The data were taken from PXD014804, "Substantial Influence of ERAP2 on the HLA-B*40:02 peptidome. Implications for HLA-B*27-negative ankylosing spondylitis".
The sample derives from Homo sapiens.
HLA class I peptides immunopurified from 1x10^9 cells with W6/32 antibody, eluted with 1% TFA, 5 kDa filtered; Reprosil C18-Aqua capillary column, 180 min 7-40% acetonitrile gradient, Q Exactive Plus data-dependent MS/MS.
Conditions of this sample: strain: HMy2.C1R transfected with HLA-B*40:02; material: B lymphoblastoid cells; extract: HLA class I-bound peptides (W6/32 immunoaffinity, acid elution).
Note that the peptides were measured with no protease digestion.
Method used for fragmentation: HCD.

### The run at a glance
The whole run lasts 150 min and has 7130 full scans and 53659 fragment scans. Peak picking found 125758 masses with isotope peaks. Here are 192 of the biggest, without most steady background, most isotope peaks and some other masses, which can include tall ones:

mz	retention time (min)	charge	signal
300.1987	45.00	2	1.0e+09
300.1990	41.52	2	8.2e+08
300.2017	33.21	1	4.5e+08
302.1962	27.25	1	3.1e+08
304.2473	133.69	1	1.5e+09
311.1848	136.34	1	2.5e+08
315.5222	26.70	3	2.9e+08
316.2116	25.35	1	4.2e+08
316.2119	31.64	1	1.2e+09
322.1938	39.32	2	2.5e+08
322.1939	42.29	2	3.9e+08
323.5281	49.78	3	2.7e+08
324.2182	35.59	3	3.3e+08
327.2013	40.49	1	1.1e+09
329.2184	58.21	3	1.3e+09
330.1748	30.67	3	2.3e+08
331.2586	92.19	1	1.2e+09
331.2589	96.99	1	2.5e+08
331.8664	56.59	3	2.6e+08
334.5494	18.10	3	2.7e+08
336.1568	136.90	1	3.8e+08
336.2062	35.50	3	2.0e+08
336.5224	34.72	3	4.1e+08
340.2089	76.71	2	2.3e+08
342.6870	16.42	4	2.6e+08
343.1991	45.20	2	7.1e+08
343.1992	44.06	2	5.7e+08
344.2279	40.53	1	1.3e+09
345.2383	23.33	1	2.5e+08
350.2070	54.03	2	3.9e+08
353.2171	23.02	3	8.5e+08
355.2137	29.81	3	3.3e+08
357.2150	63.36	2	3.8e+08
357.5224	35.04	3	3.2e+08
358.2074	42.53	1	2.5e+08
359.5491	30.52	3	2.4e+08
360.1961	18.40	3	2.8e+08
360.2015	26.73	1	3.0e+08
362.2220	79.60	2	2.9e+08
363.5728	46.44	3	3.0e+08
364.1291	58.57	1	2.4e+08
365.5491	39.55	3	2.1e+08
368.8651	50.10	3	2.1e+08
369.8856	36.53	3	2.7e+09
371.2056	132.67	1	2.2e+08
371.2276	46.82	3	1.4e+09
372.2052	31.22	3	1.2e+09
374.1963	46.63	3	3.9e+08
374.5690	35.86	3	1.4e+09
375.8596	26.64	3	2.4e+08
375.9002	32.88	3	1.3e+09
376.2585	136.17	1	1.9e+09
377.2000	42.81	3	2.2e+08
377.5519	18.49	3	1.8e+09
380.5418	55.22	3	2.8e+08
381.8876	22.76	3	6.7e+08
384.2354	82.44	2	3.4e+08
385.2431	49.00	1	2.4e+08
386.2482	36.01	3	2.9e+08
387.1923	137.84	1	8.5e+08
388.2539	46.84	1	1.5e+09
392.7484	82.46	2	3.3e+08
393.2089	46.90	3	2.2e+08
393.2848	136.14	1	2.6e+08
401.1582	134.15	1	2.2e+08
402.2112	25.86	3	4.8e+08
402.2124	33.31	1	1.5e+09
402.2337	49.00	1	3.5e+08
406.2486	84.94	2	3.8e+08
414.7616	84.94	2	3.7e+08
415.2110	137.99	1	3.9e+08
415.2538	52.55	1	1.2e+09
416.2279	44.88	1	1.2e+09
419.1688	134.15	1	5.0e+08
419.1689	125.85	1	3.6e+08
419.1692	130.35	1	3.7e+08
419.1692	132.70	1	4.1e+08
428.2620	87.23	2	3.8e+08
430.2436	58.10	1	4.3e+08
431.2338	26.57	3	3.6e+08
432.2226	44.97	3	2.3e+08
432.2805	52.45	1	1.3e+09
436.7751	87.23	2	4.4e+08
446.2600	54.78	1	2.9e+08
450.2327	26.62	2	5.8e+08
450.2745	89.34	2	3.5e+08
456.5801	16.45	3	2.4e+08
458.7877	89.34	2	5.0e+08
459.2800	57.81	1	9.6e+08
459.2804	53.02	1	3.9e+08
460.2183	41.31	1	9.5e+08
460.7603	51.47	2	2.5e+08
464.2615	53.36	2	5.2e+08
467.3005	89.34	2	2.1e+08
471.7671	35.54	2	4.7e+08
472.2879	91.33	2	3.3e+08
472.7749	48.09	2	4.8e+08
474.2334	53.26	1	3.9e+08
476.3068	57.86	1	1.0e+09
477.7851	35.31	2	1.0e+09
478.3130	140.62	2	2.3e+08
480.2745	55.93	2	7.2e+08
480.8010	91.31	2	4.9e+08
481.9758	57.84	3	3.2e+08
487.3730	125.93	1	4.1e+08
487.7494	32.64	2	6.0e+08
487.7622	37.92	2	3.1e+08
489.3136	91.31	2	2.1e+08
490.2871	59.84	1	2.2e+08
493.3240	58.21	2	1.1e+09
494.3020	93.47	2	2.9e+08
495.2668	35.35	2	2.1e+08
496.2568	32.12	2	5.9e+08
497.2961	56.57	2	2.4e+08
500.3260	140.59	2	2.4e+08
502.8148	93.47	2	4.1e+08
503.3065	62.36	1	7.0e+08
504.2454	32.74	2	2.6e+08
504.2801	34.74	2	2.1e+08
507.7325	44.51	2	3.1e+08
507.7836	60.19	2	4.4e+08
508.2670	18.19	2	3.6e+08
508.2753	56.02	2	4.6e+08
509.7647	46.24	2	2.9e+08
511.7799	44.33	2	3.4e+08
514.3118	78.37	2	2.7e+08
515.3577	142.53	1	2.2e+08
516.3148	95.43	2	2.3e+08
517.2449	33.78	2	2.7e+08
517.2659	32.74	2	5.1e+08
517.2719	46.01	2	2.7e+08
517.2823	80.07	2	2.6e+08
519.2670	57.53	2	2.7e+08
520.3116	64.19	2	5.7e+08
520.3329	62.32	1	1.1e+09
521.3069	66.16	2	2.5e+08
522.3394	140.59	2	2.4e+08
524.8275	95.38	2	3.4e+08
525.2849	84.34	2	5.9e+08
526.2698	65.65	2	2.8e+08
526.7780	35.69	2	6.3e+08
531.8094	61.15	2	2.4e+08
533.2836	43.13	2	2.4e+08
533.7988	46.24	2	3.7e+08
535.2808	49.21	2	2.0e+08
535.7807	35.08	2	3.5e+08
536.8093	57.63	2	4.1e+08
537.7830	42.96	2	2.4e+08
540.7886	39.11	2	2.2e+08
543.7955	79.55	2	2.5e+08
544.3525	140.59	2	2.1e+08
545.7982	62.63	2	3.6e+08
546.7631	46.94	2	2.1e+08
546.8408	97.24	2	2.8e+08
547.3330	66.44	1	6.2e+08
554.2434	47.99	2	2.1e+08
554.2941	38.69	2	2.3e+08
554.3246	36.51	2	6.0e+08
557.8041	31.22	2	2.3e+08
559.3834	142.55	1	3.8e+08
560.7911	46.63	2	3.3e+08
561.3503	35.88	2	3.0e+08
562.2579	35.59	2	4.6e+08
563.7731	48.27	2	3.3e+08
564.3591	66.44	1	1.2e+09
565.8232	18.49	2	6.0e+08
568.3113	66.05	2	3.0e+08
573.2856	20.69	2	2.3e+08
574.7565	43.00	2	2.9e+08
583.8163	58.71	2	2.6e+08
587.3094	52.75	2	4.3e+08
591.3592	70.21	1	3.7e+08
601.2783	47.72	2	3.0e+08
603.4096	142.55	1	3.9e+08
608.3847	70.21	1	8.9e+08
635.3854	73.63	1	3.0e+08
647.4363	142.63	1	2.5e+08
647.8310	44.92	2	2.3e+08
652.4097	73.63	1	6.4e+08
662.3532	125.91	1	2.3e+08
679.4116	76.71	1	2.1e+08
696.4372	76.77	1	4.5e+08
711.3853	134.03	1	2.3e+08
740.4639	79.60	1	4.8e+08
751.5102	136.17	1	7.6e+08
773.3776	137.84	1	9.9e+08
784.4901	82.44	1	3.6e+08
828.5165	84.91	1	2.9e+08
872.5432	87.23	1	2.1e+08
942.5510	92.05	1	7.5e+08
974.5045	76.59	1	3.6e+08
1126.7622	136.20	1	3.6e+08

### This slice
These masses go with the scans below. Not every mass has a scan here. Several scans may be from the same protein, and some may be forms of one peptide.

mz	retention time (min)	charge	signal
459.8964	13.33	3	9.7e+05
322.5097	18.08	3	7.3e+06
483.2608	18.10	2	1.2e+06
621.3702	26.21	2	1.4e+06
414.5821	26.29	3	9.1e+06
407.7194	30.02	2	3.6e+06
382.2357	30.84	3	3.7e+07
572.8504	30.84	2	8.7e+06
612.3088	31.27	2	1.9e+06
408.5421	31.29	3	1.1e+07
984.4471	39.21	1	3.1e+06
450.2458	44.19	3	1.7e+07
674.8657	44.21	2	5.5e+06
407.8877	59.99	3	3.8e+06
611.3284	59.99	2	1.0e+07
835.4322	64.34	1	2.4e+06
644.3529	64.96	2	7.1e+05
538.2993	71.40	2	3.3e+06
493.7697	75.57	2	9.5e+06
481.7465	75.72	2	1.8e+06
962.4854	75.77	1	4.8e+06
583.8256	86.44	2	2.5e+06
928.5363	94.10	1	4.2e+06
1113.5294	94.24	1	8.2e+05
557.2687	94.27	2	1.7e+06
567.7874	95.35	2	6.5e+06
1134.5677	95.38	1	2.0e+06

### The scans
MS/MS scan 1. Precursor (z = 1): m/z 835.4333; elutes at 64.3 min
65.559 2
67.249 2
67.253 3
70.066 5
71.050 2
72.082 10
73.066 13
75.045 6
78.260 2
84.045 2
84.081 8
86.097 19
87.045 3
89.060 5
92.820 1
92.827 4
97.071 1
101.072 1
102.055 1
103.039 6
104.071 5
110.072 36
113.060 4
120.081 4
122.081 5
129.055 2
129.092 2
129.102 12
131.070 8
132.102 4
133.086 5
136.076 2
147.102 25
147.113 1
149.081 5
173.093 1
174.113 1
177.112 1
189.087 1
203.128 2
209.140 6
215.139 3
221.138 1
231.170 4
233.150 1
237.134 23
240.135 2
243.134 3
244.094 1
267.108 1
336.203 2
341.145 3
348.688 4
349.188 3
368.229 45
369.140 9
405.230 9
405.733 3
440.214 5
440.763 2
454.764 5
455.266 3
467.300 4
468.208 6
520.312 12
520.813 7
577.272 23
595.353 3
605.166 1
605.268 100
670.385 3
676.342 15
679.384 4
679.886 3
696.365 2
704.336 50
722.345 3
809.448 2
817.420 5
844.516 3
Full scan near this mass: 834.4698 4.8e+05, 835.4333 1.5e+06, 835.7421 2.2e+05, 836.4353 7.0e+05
Labelled peaks: 132.102 (y1), 231.170 (y2), 368.229 (y3), 467.300 (y4), 595.353 (y6), 369.140 (b4), 468.208 (b5), 605.268 (b6), 704.336 (b7), 84.045 (a1), 341.145 (a4), 440.214 (a5), 577.272 (a6), 676.342 (a7), 817.420 (precursor-H2O), 209.140 (VH-CO internal), 237.134 (VH internal), 336.203 (VHV internal), 72.082 (immonium V), 86.097 (immonium L/I), 101.072 (immonium Q), 102.055 (immonium E), 110.072 (immonium H)
Proposed peptide: [-17.0265]-QEGAVHVL
P(correct): 0.99

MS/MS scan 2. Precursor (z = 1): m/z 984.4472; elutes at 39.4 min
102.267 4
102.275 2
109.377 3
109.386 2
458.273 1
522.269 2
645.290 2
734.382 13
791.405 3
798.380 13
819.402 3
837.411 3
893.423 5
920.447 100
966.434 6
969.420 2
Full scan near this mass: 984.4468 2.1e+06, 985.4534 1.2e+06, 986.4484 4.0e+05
Labelled peaks: 522.269 (y4), 798.380 (y6), 819.402 (b7), 458.273 (y4-CH4SO), 734.382 (y6-CH4SO), 645.290 (b6-H2O), 791.405 (a7), 920.447 (precursor-CH4SO), 966.434 (precursor-H2O)
Proposed peptide: ADFETVRM[+15.9949]
P(correct): 0.90

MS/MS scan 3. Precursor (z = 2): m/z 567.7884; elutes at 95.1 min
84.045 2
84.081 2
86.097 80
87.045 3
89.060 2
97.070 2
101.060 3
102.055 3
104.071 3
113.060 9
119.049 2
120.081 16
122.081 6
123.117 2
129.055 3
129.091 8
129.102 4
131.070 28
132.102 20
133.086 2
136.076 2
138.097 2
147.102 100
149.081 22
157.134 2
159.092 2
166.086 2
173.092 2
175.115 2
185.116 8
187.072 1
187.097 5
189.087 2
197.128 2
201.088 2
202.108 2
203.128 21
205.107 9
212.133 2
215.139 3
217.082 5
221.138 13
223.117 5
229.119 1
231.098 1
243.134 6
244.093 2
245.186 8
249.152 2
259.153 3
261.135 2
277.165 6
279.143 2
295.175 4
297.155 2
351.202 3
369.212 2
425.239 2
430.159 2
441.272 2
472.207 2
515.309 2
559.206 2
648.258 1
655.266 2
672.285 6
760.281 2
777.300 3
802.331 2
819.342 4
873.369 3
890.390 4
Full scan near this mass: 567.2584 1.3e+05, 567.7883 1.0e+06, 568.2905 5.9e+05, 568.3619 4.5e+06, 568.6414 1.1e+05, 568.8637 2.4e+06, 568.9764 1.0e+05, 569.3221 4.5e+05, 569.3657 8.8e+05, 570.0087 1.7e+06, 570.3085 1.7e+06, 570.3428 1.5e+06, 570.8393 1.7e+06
Labelled peaks: 132.102 (y1), 245.186 (y2), 243.134 (b2), 472.207 (b4), 672.285 (b6), 890.390 (b8), 802.331 (b7-NH3), 873.369 (b8-NH3), 215.139 (a2), 430.159 (NDEA internal), 84.045 (immonium E-H2O), 86.097 (immonium L/I), 102.055 (immonium E), 120.081 (immonium F)
Proposed peptide: IENDEAFAIL
P(correct): 0.95

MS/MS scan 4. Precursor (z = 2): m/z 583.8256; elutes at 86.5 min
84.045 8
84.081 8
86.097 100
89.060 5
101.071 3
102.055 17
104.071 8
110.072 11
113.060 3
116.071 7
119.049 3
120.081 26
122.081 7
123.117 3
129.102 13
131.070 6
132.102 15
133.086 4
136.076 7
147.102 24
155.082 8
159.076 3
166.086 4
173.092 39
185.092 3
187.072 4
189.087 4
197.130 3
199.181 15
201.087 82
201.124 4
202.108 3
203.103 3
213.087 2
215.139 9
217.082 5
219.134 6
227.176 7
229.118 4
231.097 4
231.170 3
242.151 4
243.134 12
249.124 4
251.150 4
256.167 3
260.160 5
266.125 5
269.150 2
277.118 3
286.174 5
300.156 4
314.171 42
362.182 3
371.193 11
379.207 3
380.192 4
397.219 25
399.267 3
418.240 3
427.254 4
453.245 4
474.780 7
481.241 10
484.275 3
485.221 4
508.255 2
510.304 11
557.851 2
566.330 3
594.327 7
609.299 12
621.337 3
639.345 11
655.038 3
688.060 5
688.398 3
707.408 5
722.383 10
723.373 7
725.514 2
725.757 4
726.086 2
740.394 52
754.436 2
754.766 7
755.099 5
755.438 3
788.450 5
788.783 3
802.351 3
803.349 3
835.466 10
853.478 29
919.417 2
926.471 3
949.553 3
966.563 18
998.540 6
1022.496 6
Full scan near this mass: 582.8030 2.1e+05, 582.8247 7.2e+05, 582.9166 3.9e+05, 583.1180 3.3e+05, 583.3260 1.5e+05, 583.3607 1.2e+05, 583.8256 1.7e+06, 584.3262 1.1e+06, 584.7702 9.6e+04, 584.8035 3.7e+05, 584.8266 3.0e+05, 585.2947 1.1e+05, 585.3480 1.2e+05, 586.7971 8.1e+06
Labelled peaks: 132.102 (y1), 260.160 (y2), 397.219 (y3), 510.304 (y4), 639.345 (y5), 740.394 (y6), 853.478 (y7), 966.563 (y8), 201.087 (b2), 314.171 (b3), 427.254 (b4), 242.151 (y2-H2O), 243.134 (y2-NH3), 379.207 (y3-H2O), 380.192 (y3-NH3), 621.337 (y5-H2O), 722.383 (y6-H2O), 723.373 (y6-NH3), 835.466 (y7-H2O), 418.240 (y7-H2O²⁺), 474.780 (y8-H2O²⁺), 173.092 (a2), 286.174 (a3), 197.130 (LT-H2O internal), 199.181 (LL-CO internal), 203.103 (TE-CO internal), 213.087 (TE-H2O internal), 215.139 (LT internal), 227.176 (LL internal), 231.097 (TE internal), 251.150 (LH internal), 266.125 (HQ internal), 481.241 (TELH internal), 508.255 (ELHQ internal), 84.045 (immonium E-H2O), 86.097 (immonium L/I), 101.071 (immonium Q), 102.055 (immonium E), 110.072 (immonium H)
Proposed peptide: AELLTELHQL
P(correct): 0.99

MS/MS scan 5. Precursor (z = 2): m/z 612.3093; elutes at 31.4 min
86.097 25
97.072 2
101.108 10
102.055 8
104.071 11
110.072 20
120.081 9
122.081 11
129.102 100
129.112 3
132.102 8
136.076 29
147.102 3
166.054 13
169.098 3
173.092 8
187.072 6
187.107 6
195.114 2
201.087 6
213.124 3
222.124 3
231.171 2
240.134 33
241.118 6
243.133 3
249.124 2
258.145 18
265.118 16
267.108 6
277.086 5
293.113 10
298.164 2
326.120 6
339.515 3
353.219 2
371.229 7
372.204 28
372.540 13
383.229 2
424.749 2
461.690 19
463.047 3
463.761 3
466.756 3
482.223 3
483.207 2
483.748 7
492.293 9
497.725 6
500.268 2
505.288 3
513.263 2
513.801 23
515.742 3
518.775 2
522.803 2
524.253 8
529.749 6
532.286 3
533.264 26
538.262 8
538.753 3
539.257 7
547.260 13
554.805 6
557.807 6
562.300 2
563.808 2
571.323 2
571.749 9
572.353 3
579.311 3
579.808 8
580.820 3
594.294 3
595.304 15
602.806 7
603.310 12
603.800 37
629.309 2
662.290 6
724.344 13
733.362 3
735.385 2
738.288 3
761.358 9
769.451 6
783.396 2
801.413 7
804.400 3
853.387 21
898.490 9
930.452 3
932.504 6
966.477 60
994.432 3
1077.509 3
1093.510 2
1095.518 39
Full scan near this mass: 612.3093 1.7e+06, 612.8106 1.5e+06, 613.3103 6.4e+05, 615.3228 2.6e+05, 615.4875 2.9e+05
Labelled peaks: 595.304 (y4), 724.344 (y5), 853.387 (y6), 966.477 (y7), 1095.518 (y8), 258.145 (b2), 371.229 (b3), 500.268 (b4), 629.309 (b5), 1077.509 (y8-H2O), 539.257 (y8-H2O²⁺), 240.134 (b2-H2O), 241.118 (b2-NH3), 353.219 (b3-H2O), 101.108 (a1), 603.310 (precursor-H2O²⁺), 603.800 (precursor-NH3²⁺), 86.097 (immonium L/I), 102.055 (immonium E), 136.076 (immonium Y)
Proposed peptide: KELEEWYAR
P(correct): 0.99

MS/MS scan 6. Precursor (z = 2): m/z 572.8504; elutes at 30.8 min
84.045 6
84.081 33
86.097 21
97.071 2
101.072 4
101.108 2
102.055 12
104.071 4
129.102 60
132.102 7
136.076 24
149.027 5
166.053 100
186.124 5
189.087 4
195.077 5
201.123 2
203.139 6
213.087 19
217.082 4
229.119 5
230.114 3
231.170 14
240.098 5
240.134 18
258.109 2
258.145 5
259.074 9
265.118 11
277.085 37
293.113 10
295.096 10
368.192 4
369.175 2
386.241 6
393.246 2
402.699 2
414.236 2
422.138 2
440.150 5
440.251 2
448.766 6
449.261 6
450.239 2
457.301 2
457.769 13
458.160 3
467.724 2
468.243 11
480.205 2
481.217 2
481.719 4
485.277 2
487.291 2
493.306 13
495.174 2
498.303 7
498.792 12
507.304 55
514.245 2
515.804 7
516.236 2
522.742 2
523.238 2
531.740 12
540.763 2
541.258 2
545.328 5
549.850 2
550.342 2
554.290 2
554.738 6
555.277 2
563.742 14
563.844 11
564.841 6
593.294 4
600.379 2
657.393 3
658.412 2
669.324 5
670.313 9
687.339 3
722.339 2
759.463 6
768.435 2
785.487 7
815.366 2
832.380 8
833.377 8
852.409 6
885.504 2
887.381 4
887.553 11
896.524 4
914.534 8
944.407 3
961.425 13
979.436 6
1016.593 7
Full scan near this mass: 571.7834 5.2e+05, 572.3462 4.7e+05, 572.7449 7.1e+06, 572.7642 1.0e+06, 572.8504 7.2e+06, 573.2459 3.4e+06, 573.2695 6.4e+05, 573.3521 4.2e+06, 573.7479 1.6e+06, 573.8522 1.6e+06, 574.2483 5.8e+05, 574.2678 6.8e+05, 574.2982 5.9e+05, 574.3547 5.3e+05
Labelled peaks: 132.102 (y1), 231.170 (y2), 545.328 (y5), 658.412 (y6), 759.463 (y7), 887.553 (y8), 1016.593 (y9), 258.145 (b2), 386.241 (b3), 487.291 (b4), 600.379 (b5), 657.393 (b6), 785.487 (b7), 393.246 (b7²⁺), 914.534 (b8), 457.769 (b8²⁺), 507.304 (b9²⁺), 240.134 (b2-H2O), 896.524 (b8-H2O), 448.766 (b8-H2O²⁺), 449.261 (b8-NH3²⁺), 498.303 (b9-H2O²⁺), 498.792 (b9-NH3²⁺), 101.108 (a1), 563.844 (precursor-H2O²⁺), 414.236 (GKEV internal), 84.045 (immonium E-H2O), 84.081 (immonium K-NH3), 86.097 (immonium L/I), 102.055 (immonium E)
Proposed peptide: KEKTLGKEVL
P(correct): 0.99

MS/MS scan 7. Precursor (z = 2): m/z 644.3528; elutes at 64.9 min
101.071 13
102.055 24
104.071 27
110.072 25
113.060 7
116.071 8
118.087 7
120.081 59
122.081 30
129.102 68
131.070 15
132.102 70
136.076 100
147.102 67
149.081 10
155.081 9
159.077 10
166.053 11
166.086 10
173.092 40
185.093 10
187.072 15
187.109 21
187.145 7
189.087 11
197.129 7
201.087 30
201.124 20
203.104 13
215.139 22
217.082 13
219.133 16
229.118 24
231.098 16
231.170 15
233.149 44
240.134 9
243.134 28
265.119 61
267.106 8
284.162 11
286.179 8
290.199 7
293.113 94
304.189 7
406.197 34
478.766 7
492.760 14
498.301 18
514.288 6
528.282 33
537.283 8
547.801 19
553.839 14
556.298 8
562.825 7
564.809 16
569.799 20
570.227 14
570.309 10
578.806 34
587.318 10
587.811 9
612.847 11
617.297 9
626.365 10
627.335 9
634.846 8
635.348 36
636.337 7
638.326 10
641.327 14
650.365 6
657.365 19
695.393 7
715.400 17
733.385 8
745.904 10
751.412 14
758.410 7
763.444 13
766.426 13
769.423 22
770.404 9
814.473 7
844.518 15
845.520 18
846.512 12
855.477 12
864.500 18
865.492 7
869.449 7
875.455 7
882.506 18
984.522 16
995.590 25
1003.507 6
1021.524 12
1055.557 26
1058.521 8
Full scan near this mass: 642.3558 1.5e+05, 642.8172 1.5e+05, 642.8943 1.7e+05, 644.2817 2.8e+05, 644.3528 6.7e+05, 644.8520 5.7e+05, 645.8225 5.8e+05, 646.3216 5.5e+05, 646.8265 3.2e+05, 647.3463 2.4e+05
Labelled peaks: 132.102 (y1), 233.149 (y2), 304.189 (y3), 641.327 (y6), 769.423 (y7), 882.506 (y8), 995.590 (y9), 498.301 (y9²⁺), 562.825 (y10²⁺), 293.113 (b2), 406.197 (b3), 855.477 (b7), 984.522 (b8), 492.760 (b8²⁺), 1055.557 (b9), 528.282 (b9²⁺), 578.806 (b10²⁺), 215.139 (y2-H2O), 286.179 (y3-H2O), 751.412 (y7-H2O), 864.500 (y8-H2O), 865.492 (y8-NH3), 766.426 (b6-H2O), 569.799 (b10-H2O²⁺), 265.119 (a2), 635.348 (precursor-H2O²⁺), 155.081 (AT-H2O internal), 173.092 (AT internal), 201.087 (AE internal), 243.134 (EL internal), 102.055 (immonium E), 110.072 (immonium H), 136.076 (immonium Y)
Proposed peptide: YELLKHAEATL
P(correct): 0.99

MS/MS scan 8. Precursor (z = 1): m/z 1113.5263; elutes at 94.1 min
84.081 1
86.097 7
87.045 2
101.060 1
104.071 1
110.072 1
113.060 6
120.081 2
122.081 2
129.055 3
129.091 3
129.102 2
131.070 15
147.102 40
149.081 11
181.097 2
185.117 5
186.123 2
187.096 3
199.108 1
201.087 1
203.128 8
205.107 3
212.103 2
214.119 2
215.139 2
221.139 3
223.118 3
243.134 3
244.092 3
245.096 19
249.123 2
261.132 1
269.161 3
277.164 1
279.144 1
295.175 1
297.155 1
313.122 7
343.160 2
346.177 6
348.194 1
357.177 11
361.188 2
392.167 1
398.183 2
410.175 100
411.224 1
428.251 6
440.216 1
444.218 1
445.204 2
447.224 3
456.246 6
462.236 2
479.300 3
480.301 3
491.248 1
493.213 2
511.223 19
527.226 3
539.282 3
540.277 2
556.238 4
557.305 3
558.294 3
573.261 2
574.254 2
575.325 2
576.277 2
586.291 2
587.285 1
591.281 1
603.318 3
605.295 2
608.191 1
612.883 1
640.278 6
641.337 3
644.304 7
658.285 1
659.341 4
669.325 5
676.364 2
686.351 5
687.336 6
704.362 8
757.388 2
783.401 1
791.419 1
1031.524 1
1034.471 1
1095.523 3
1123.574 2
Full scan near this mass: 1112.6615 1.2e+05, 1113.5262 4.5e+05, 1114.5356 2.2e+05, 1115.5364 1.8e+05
Labelled peaks: 313.122 (y2), 410.175 (y3), 511.223 (y4), 658.285 (y5), 243.134 (b2), 357.177 (b3), 456.246 (b4), 603.318 (b5), 704.362 (b6), 249.123 (y2-CH4SO), 346.177 (y3-CH4SO), 392.167 (y3-H2O), 447.224 (y4-CH4SO), 493.213 (y4-H2O), 640.278 (y5-H2O), 586.291 (b5-NH3), 686.351 (b6-H2O), 687.336 (b6-NH3), 783.401 (b7-H2O), 215.139 (a2), 428.251 (a4), 676.364 (a6), 1095.523 (precursor-H2O), 181.097 (TP-H2O internal), 186.123 (NV-CO internal), 199.108 (TP internal), 214.119 (NV internal), 244.092 (EN internal), 245.096 (PM[+15.9949] internal), 343.160 (ENV internal), 348.194 (VFT internal), 361.188 (NVF internal), 462.236 (NVFT internal), 86.097 (immonium L/I), 120.081 (immonium F)
Proposed peptide: LENVFTPM[+15.9949]F
P(correct): 0.99

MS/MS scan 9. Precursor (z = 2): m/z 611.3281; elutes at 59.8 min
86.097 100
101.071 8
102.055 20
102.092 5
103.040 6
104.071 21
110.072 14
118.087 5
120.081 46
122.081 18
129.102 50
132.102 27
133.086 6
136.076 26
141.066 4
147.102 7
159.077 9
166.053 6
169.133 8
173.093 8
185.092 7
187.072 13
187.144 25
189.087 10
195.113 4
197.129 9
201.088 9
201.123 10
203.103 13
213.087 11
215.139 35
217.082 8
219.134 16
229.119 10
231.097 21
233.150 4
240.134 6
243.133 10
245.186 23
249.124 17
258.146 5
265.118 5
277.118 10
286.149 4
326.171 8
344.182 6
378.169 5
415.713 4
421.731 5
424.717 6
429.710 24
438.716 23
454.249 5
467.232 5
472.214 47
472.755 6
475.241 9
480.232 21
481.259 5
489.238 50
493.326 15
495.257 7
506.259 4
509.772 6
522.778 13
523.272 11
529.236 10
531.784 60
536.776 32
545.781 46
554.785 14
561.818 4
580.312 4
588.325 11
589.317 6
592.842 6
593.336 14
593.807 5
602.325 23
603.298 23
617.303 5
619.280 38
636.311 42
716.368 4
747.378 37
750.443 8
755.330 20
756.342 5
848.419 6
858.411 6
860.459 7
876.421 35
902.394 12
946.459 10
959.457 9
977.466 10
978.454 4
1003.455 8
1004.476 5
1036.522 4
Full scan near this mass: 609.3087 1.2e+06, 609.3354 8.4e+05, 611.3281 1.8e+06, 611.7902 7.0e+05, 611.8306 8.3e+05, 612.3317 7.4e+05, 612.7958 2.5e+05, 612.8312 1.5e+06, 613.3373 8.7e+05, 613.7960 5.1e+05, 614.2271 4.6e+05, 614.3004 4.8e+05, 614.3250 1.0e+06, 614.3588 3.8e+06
Labelled peaks: 132.102 (y1), 245.186 (y2), 750.443 (y6), 286.149 (b2), 472.214 (b4), 619.280 (b5), 747.378 (b6), 876.421 (b7), 438.716 (b7²⁺), 977.466 (b8), 489.238 (b8²⁺), 545.781 (b9²⁺), 424.717 (y7-NH3²⁺), 858.411 (b7-H2O), 429.710 (b7-H2O²⁺), 959.457 (b8-H2O), 480.232 (b8-H2O²⁺), 536.776 (b9-H2O²⁺), 602.325 (precursor-H2O²⁺), 159.077 (AD-CO internal), 173.093 (EA-CO internal), 187.072 (AD internal), 187.144 (TL-CO internal), 197.129 (TL-H2O internal), 201.088 (EA internal), 203.103 (ET-CO internal), 213.087 (ET-H2O internal), 215.139 (TL internal), 231.097 (ET internal), 240.134 (KE-H2O internal), 258.146 (KE internal), 326.171 (ETL-H2O internal), 344.182 (ETL internal), 506.259 (FKET internal), 86.097 (immonium L/I), 102.055 (immonium E), 120.081 (immonium F)
Proposed peptide: READFKETLL
P(correct): 0.99

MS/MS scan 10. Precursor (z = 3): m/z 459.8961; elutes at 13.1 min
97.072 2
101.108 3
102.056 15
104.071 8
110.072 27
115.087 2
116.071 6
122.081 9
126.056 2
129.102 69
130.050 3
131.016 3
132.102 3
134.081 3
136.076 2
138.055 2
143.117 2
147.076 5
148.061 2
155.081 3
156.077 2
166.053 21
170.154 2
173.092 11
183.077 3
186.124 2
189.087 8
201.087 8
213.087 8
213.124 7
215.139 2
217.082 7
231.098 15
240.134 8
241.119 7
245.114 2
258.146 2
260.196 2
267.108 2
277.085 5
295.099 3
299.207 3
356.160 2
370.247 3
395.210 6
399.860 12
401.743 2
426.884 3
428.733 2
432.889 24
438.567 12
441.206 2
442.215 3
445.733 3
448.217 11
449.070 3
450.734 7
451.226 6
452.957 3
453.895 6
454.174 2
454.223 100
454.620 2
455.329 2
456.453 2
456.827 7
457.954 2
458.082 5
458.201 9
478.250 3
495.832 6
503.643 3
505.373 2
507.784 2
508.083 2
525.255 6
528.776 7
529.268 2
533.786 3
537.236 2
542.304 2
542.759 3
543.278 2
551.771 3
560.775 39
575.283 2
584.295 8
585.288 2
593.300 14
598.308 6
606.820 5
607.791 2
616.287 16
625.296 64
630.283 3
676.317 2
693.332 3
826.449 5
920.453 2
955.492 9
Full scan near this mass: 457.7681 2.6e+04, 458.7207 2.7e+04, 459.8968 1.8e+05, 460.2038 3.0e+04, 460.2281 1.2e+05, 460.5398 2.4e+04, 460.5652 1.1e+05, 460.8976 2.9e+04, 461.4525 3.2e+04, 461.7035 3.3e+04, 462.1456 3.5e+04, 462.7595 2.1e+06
Labelled peaks: 166.053 (y1), 295.099 (y2), 537.236 (y4), 693.332 (y5), 920.453 (y7), 525.255 (y8²⁺), 560.775 (y9²⁺), 625.296 (y10²⁺), 258.146 (b2), 955.492 (b8), 478.250 (b8²⁺), 542.304 (b9²⁺), 606.820 (b10²⁺), 231.098 (y2-CH4SO), 277.085 (y2-H2O), 676.317 (y5-NH3), 528.776 (y9-CH4SO²⁺), 551.771 (y9-H2O²⁺), 593.300 (y10-CH4SO²⁺), 616.287 (y10-H2O²⁺), 240.134 (b2-H2O), 241.119 (b2-NH3), 441.206 (b4-NH3), 533.786 (b9-NH3²⁺), 598.308 (b10-NH3²⁺), 101.108 (a1), 438.567 (precursor-CH4SO³⁺), 453.895 (precursor-H2O³⁺), 454.223 (precursor-NH3³⁺), 173.092 (EA-CO internal), 183.077 (EA-H2O internal), 201.087 (EA internal), 102.056 (immonium E)
Proposed peptide: KEAENIRNKEM[+15.9949]
P(correct): 0.99

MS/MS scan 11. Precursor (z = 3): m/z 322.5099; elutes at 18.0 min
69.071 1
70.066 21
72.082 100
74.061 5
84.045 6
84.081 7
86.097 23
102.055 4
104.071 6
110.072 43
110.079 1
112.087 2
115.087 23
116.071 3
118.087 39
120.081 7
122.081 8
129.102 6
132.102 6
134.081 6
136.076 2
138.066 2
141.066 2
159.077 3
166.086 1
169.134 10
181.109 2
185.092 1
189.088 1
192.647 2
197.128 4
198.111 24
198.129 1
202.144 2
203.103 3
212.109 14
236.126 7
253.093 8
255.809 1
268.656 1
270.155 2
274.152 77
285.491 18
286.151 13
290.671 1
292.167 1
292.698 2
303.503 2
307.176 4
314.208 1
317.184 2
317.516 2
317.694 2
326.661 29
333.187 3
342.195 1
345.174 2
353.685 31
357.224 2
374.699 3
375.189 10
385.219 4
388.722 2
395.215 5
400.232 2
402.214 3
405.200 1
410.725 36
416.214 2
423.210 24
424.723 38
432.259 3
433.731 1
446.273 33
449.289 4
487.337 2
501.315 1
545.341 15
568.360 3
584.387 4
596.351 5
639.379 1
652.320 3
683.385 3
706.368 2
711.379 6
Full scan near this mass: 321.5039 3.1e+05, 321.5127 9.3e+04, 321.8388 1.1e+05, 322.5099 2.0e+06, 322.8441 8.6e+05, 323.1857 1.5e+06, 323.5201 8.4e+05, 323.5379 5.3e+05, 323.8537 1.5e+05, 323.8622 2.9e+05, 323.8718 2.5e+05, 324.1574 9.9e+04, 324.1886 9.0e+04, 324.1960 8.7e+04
Labelled peaks: 118.087 (y1), 314.208 (y3), 357.224 (y6²⁺), 253.093 (b2), 652.320 (b5), 326.661 (b5²⁺), 375.189 (b6²⁺), 424.723 (b7²⁺), 416.214 (b7-NH3²⁺), 400.232 (DKR internal), 70.066 (immonium P), 72.082 (immonium V), 84.081 (immonium K-NH3), 110.072 (immonium H), 112.087 (immonium R-NH3)
Proposed peptide: HDKRDPVV
P(correct): 0.95

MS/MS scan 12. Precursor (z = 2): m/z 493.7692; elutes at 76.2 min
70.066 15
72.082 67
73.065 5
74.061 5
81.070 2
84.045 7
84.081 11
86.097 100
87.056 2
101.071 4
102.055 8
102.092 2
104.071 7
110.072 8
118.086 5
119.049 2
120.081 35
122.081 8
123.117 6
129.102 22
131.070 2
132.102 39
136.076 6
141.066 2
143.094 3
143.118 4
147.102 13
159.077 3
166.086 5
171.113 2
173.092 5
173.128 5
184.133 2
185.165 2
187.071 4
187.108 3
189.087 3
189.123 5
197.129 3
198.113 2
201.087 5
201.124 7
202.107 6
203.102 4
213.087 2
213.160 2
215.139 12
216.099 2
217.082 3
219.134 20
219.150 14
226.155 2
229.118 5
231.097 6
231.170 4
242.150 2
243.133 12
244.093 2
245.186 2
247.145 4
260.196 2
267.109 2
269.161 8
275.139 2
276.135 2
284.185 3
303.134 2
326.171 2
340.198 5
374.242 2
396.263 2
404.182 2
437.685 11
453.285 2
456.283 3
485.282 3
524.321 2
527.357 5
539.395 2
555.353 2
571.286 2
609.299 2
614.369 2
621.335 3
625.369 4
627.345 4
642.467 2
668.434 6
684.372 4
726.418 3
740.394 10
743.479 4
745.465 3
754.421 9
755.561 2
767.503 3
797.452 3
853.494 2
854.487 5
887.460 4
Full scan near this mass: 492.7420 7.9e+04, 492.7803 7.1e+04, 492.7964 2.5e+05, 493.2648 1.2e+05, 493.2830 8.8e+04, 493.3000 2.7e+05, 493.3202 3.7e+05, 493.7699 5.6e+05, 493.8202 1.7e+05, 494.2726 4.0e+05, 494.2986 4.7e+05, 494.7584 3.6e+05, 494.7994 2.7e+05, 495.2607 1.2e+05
Labelled peaks: 132.102 (y1), 269.161 (y2), 340.198 (y3), 453.285 (y4), 524.321 (y5), 625.369 (y6), 740.394 (y7), 887.460 (y8), 247.145 (b2), 219.150 (a2), 173.092 (TA internal), 189.087 (DT-CO internal), 217.082 (DT internal), 72.082 (immonium V), 74.061 (immonium T), 86.097 (immonium L/I), 110.072 (immonium H), 120.081 (immonium F)
Proposed peptide: VFDTAIAHL
P(correct): 0.99

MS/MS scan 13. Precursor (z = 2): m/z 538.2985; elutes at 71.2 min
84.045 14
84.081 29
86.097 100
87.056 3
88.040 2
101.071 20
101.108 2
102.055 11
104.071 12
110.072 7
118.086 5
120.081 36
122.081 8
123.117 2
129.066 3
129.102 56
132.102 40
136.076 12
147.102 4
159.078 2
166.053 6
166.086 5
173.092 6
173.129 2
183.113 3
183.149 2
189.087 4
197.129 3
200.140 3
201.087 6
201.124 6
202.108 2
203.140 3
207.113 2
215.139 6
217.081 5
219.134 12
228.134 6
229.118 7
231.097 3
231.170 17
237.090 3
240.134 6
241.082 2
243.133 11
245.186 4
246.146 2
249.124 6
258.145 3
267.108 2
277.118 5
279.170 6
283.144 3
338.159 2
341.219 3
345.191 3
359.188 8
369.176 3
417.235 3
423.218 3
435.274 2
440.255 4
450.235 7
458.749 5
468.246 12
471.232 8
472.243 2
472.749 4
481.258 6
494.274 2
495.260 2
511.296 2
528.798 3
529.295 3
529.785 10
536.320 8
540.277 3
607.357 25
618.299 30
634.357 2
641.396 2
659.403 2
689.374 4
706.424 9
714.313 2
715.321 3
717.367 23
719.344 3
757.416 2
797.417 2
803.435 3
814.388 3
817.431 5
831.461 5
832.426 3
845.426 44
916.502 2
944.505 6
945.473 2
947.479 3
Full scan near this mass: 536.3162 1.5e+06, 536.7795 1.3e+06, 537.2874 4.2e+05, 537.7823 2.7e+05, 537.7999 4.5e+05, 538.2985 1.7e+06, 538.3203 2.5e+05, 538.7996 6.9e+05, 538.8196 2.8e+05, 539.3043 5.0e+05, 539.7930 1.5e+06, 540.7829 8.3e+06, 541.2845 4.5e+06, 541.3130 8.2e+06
Labelled peaks: 132.102 (y1), 279.170 (y2), 947.479 (y7), 258.145 (b2), 359.188 (b3), 634.357 (b5), 797.417 (b6), 472.749 (b7²⁺), 240.134 (b2-H2O), 101.108 (a1), 529.295 (precursor-H2O²⁺), 529.785 (precursor-NH3²⁺), 540.277 (TFKY internal), 84.045 (immonium E-H2O), 84.081 (immonium K-NH3), 86.097 (immonium L/I), 102.055 (immonium E), 120.081 (immonium F), 136.076 (immonium Y)
Proposed peptide: KETFKYFL
P(correct): 0.75
Likely co-fragmented peptide: RQADFVQVL (2+, m/z 538.30): 231.170 (y2), 471.232 (b4), 618.299 (b5), 717.367 (b6), 845.426 (b7)

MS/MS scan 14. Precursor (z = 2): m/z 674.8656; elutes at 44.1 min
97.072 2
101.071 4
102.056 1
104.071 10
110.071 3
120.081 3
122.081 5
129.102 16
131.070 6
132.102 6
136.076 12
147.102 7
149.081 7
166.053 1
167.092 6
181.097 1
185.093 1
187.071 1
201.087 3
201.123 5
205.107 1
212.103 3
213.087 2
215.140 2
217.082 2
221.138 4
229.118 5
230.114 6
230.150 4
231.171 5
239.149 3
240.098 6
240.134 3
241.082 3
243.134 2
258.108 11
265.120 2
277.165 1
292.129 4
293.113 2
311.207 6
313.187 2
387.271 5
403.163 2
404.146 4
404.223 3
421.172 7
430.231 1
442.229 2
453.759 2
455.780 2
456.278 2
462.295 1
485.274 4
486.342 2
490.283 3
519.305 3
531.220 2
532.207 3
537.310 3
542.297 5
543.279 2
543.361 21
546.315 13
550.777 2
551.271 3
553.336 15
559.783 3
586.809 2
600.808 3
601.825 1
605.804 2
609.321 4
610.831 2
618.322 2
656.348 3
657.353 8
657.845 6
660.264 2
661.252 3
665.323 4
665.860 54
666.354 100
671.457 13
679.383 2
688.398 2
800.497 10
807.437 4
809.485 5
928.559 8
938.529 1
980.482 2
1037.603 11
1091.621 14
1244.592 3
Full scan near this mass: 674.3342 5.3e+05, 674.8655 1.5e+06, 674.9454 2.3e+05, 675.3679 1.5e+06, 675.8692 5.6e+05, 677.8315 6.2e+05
Labelled peaks: 132.102 (y1), 231.171 (y2), 387.271 (y3), 486.342 (y4), 543.361 (y5), 671.457 (y6), 800.497 (y7), 928.559 (y8), 1091.621 (y9), 546.315 (y9²⁺), 610.831 (y10²⁺), 258.108 (b2), 421.172 (b3), 559.783 (b9²⁺), 609.321 (b10²⁺), 455.780 (y8-H2O²⁺), 537.310 (y9-H2O²⁺), 601.825 (y10-H2O²⁺), 240.098 (b2-H2O), 241.082 (b2-NH3), 403.163 (b3-H2O), 404.146 (b3-NH3), 531.220 (b4-H2O), 532.207 (b4-NH3), 660.264 (b5-H2O), 661.252 (b5-NH3), 550.777 (b9-H2O²⁺), 551.271 (b9-NH3²⁺), 600.808 (b10-NH3²⁺), 101.071 (a1), 230.114 (a2), 665.860 (precursor-H2O²⁺), 666.354 (precursor-NH3²⁺), 265.120 (EY-CO internal), 292.129 (YQ internal), 293.113 (EY internal), 102.056 (immonium E), 136.076 (immonium Y)
Proposed peptide: QEYQEKGVRVL
P(correct): 0.99

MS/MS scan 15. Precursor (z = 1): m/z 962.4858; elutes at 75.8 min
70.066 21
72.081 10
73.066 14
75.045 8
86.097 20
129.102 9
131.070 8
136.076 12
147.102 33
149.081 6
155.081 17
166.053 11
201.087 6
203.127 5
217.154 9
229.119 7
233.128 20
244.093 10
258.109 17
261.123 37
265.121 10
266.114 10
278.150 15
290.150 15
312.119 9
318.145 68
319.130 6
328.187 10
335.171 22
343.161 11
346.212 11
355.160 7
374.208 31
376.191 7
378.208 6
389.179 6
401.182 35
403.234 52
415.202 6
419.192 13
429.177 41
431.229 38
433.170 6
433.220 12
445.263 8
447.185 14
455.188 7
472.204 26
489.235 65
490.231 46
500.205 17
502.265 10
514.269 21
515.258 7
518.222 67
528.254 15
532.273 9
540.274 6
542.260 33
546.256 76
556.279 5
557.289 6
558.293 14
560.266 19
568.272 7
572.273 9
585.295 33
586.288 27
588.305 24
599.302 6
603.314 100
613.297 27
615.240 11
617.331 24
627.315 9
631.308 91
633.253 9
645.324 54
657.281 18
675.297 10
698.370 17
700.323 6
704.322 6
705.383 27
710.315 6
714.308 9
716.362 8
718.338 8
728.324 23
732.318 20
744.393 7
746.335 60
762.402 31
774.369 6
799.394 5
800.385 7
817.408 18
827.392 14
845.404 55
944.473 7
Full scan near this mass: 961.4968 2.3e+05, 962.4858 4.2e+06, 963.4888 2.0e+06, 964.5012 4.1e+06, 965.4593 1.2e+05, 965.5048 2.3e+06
Labelled peaks: 217.154 (y2), 445.263 (y4), 705.383 (y6), 762.402 (y7), 201.087 (b2), 258.109 (b3), 355.160 (b4), 518.222 (b5), 631.308 (b6), 746.335 (b7), 845.404 (b8), 744.393 (y7-H2O), 613.297 (b6-H2O), 728.324 (b7-H2O), 827.392 (b8-H2O), 490.231 (a5), 603.314 (a6), 718.338 (a7), 817.408 (a8), 944.473 (precursor-H2O), 318.145 (GPY internal), 328.187 (IDV internal), 374.208 (PYI internal), 431.229 (GPYI internal), 447.185 (EGPY internal), 489.235 (PYID internal), 588.305 (PYIDV internal), 70.066 (immonium P), 72.081 (immonium V), 86.097 (immonium L/I), 136.076 (immonium Y)
Proposed peptide: AEGPYIDVV
P(correct): 0.99

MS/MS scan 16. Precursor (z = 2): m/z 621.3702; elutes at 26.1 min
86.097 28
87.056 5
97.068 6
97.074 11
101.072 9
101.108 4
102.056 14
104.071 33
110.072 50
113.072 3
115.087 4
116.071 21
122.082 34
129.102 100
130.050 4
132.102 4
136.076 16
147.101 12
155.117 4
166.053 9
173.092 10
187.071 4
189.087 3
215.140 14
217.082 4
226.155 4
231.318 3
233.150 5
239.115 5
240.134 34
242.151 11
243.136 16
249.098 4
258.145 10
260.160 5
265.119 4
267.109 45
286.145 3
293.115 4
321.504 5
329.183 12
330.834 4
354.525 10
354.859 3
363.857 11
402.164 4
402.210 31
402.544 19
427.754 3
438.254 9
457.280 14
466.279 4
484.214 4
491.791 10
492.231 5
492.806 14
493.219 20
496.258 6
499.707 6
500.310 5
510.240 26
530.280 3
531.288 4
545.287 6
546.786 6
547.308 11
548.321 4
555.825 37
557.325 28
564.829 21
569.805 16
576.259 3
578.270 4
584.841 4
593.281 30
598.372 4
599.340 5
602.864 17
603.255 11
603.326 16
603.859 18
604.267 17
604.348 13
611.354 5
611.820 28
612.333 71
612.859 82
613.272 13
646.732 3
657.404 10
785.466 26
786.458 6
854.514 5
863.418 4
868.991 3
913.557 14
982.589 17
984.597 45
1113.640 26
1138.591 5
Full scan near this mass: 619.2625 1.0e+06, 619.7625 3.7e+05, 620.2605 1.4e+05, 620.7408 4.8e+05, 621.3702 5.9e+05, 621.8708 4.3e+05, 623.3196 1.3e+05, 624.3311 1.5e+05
Labelled peaks: 132.102 (y1), 260.160 (y2), 657.404 (y5), 785.466 (y6), 913.557 (y7), 984.597 (y8), 492.806 (y8²⁺), 1113.640 (y9), 557.325 (y9²⁺), 258.145 (b2), 329.183 (b3), 457.280 (b4), 854.514 (b7), 982.589 (b8), 491.791 (b8²⁺), 555.825 (b9²⁺), 242.151 (y2-H2O), 243.136 (y2-NH3), 548.321 (y9-H2O²⁺), 240.134 (b2-H2O), 547.308 (b9-NH3²⁺), 101.108 (a1), 612.859 (precursor-NH3²⁺), 86.097 (immonium L/I), 101.072 (immonium Q), 102.056 (immonium E)
Proposed peptide: KEAKQRLQQL
P(correct): 0.99

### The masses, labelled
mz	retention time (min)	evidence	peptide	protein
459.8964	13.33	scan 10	KEAENIRNKEM[+15.9949]	KIF20B
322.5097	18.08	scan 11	HDKRDPVV	VTA1
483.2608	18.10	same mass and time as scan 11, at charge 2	HDKRDPVV	VTA1
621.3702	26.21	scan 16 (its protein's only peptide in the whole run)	KEAKQRLQQL	TOMM7 (rests on one peptide)
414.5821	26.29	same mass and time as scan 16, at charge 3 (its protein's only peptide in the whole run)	KEAKQRLQQL	TOMM7 (rests on one peptide)
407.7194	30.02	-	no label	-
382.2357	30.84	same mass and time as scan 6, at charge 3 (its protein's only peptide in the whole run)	KEKTLGKEVL	TXLNG (rests on one peptide)
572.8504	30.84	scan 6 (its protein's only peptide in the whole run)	KEKTLGKEVL	TXLNG (rests on one peptide)
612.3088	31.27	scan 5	KELEEWYAR	CLTA
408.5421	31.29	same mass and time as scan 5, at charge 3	KELEEWYAR	CLTA
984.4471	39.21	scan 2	ADFETVRM[+15.9949]	ACTR2
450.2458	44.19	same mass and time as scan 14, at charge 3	QEYQEKGVRVL	ACTR2
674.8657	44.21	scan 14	QEYQEKGVRVL	ACTR2
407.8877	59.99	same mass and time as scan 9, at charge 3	READFKETLL	KIF20B
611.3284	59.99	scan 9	READFKETLL	KIF20B
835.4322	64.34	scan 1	[-17.0265]-QEGAVHVL	SNX14
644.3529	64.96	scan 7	YELLKHAEATL	MOB1A (or a close relative)
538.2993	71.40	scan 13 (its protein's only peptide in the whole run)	KETFKYFL (uncertain)	DCAKD, if the peptide is right (rests on one peptide)
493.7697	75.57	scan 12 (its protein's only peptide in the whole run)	VFDTAIAHL	SIAH2 (rests on one peptide)
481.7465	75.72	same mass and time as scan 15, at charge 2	AEGPYIDVV	SNX14
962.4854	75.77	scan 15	AEGPYIDVV	SNX14
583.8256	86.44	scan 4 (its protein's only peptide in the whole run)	AELLTELHQL	SGF29 (rests on one peptide)
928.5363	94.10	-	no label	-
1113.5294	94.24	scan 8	LENVFTPM[+15.9949]F	SNX14
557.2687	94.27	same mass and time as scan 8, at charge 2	LENVFTPM[+15.9949]F	SNX14
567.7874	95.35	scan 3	IENDEAFAIL	CLTA
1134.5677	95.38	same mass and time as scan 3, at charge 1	IENDEAFAIL	CLTA

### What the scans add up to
- Scans 1, 8 and 15: 3 peptides of Sorting nexin-14 (SNX14, Q9Y5W7). These scans cover residues 356-363, 423-431 and 450-458 of its 946 residues.
- Scans 2 and 14: 2 peptides of Actin-related protein 2 (ACTR2, P61160). These scans cover residues 208-215 and 376-386 of its 394 residues.
- Scans 3 and 5: 2 peptides of Clathrin light chain A (CLTA, P09496). These scans cover residues 46-55 and 141-149 of its 248 residues.
- Scans 9 and 10: 2 peptides of Kinesin-like protein KIF20B (KIF20B, Q96Q89). These scans cover residues 616-625 and 1474-1484 of its 1820 residues.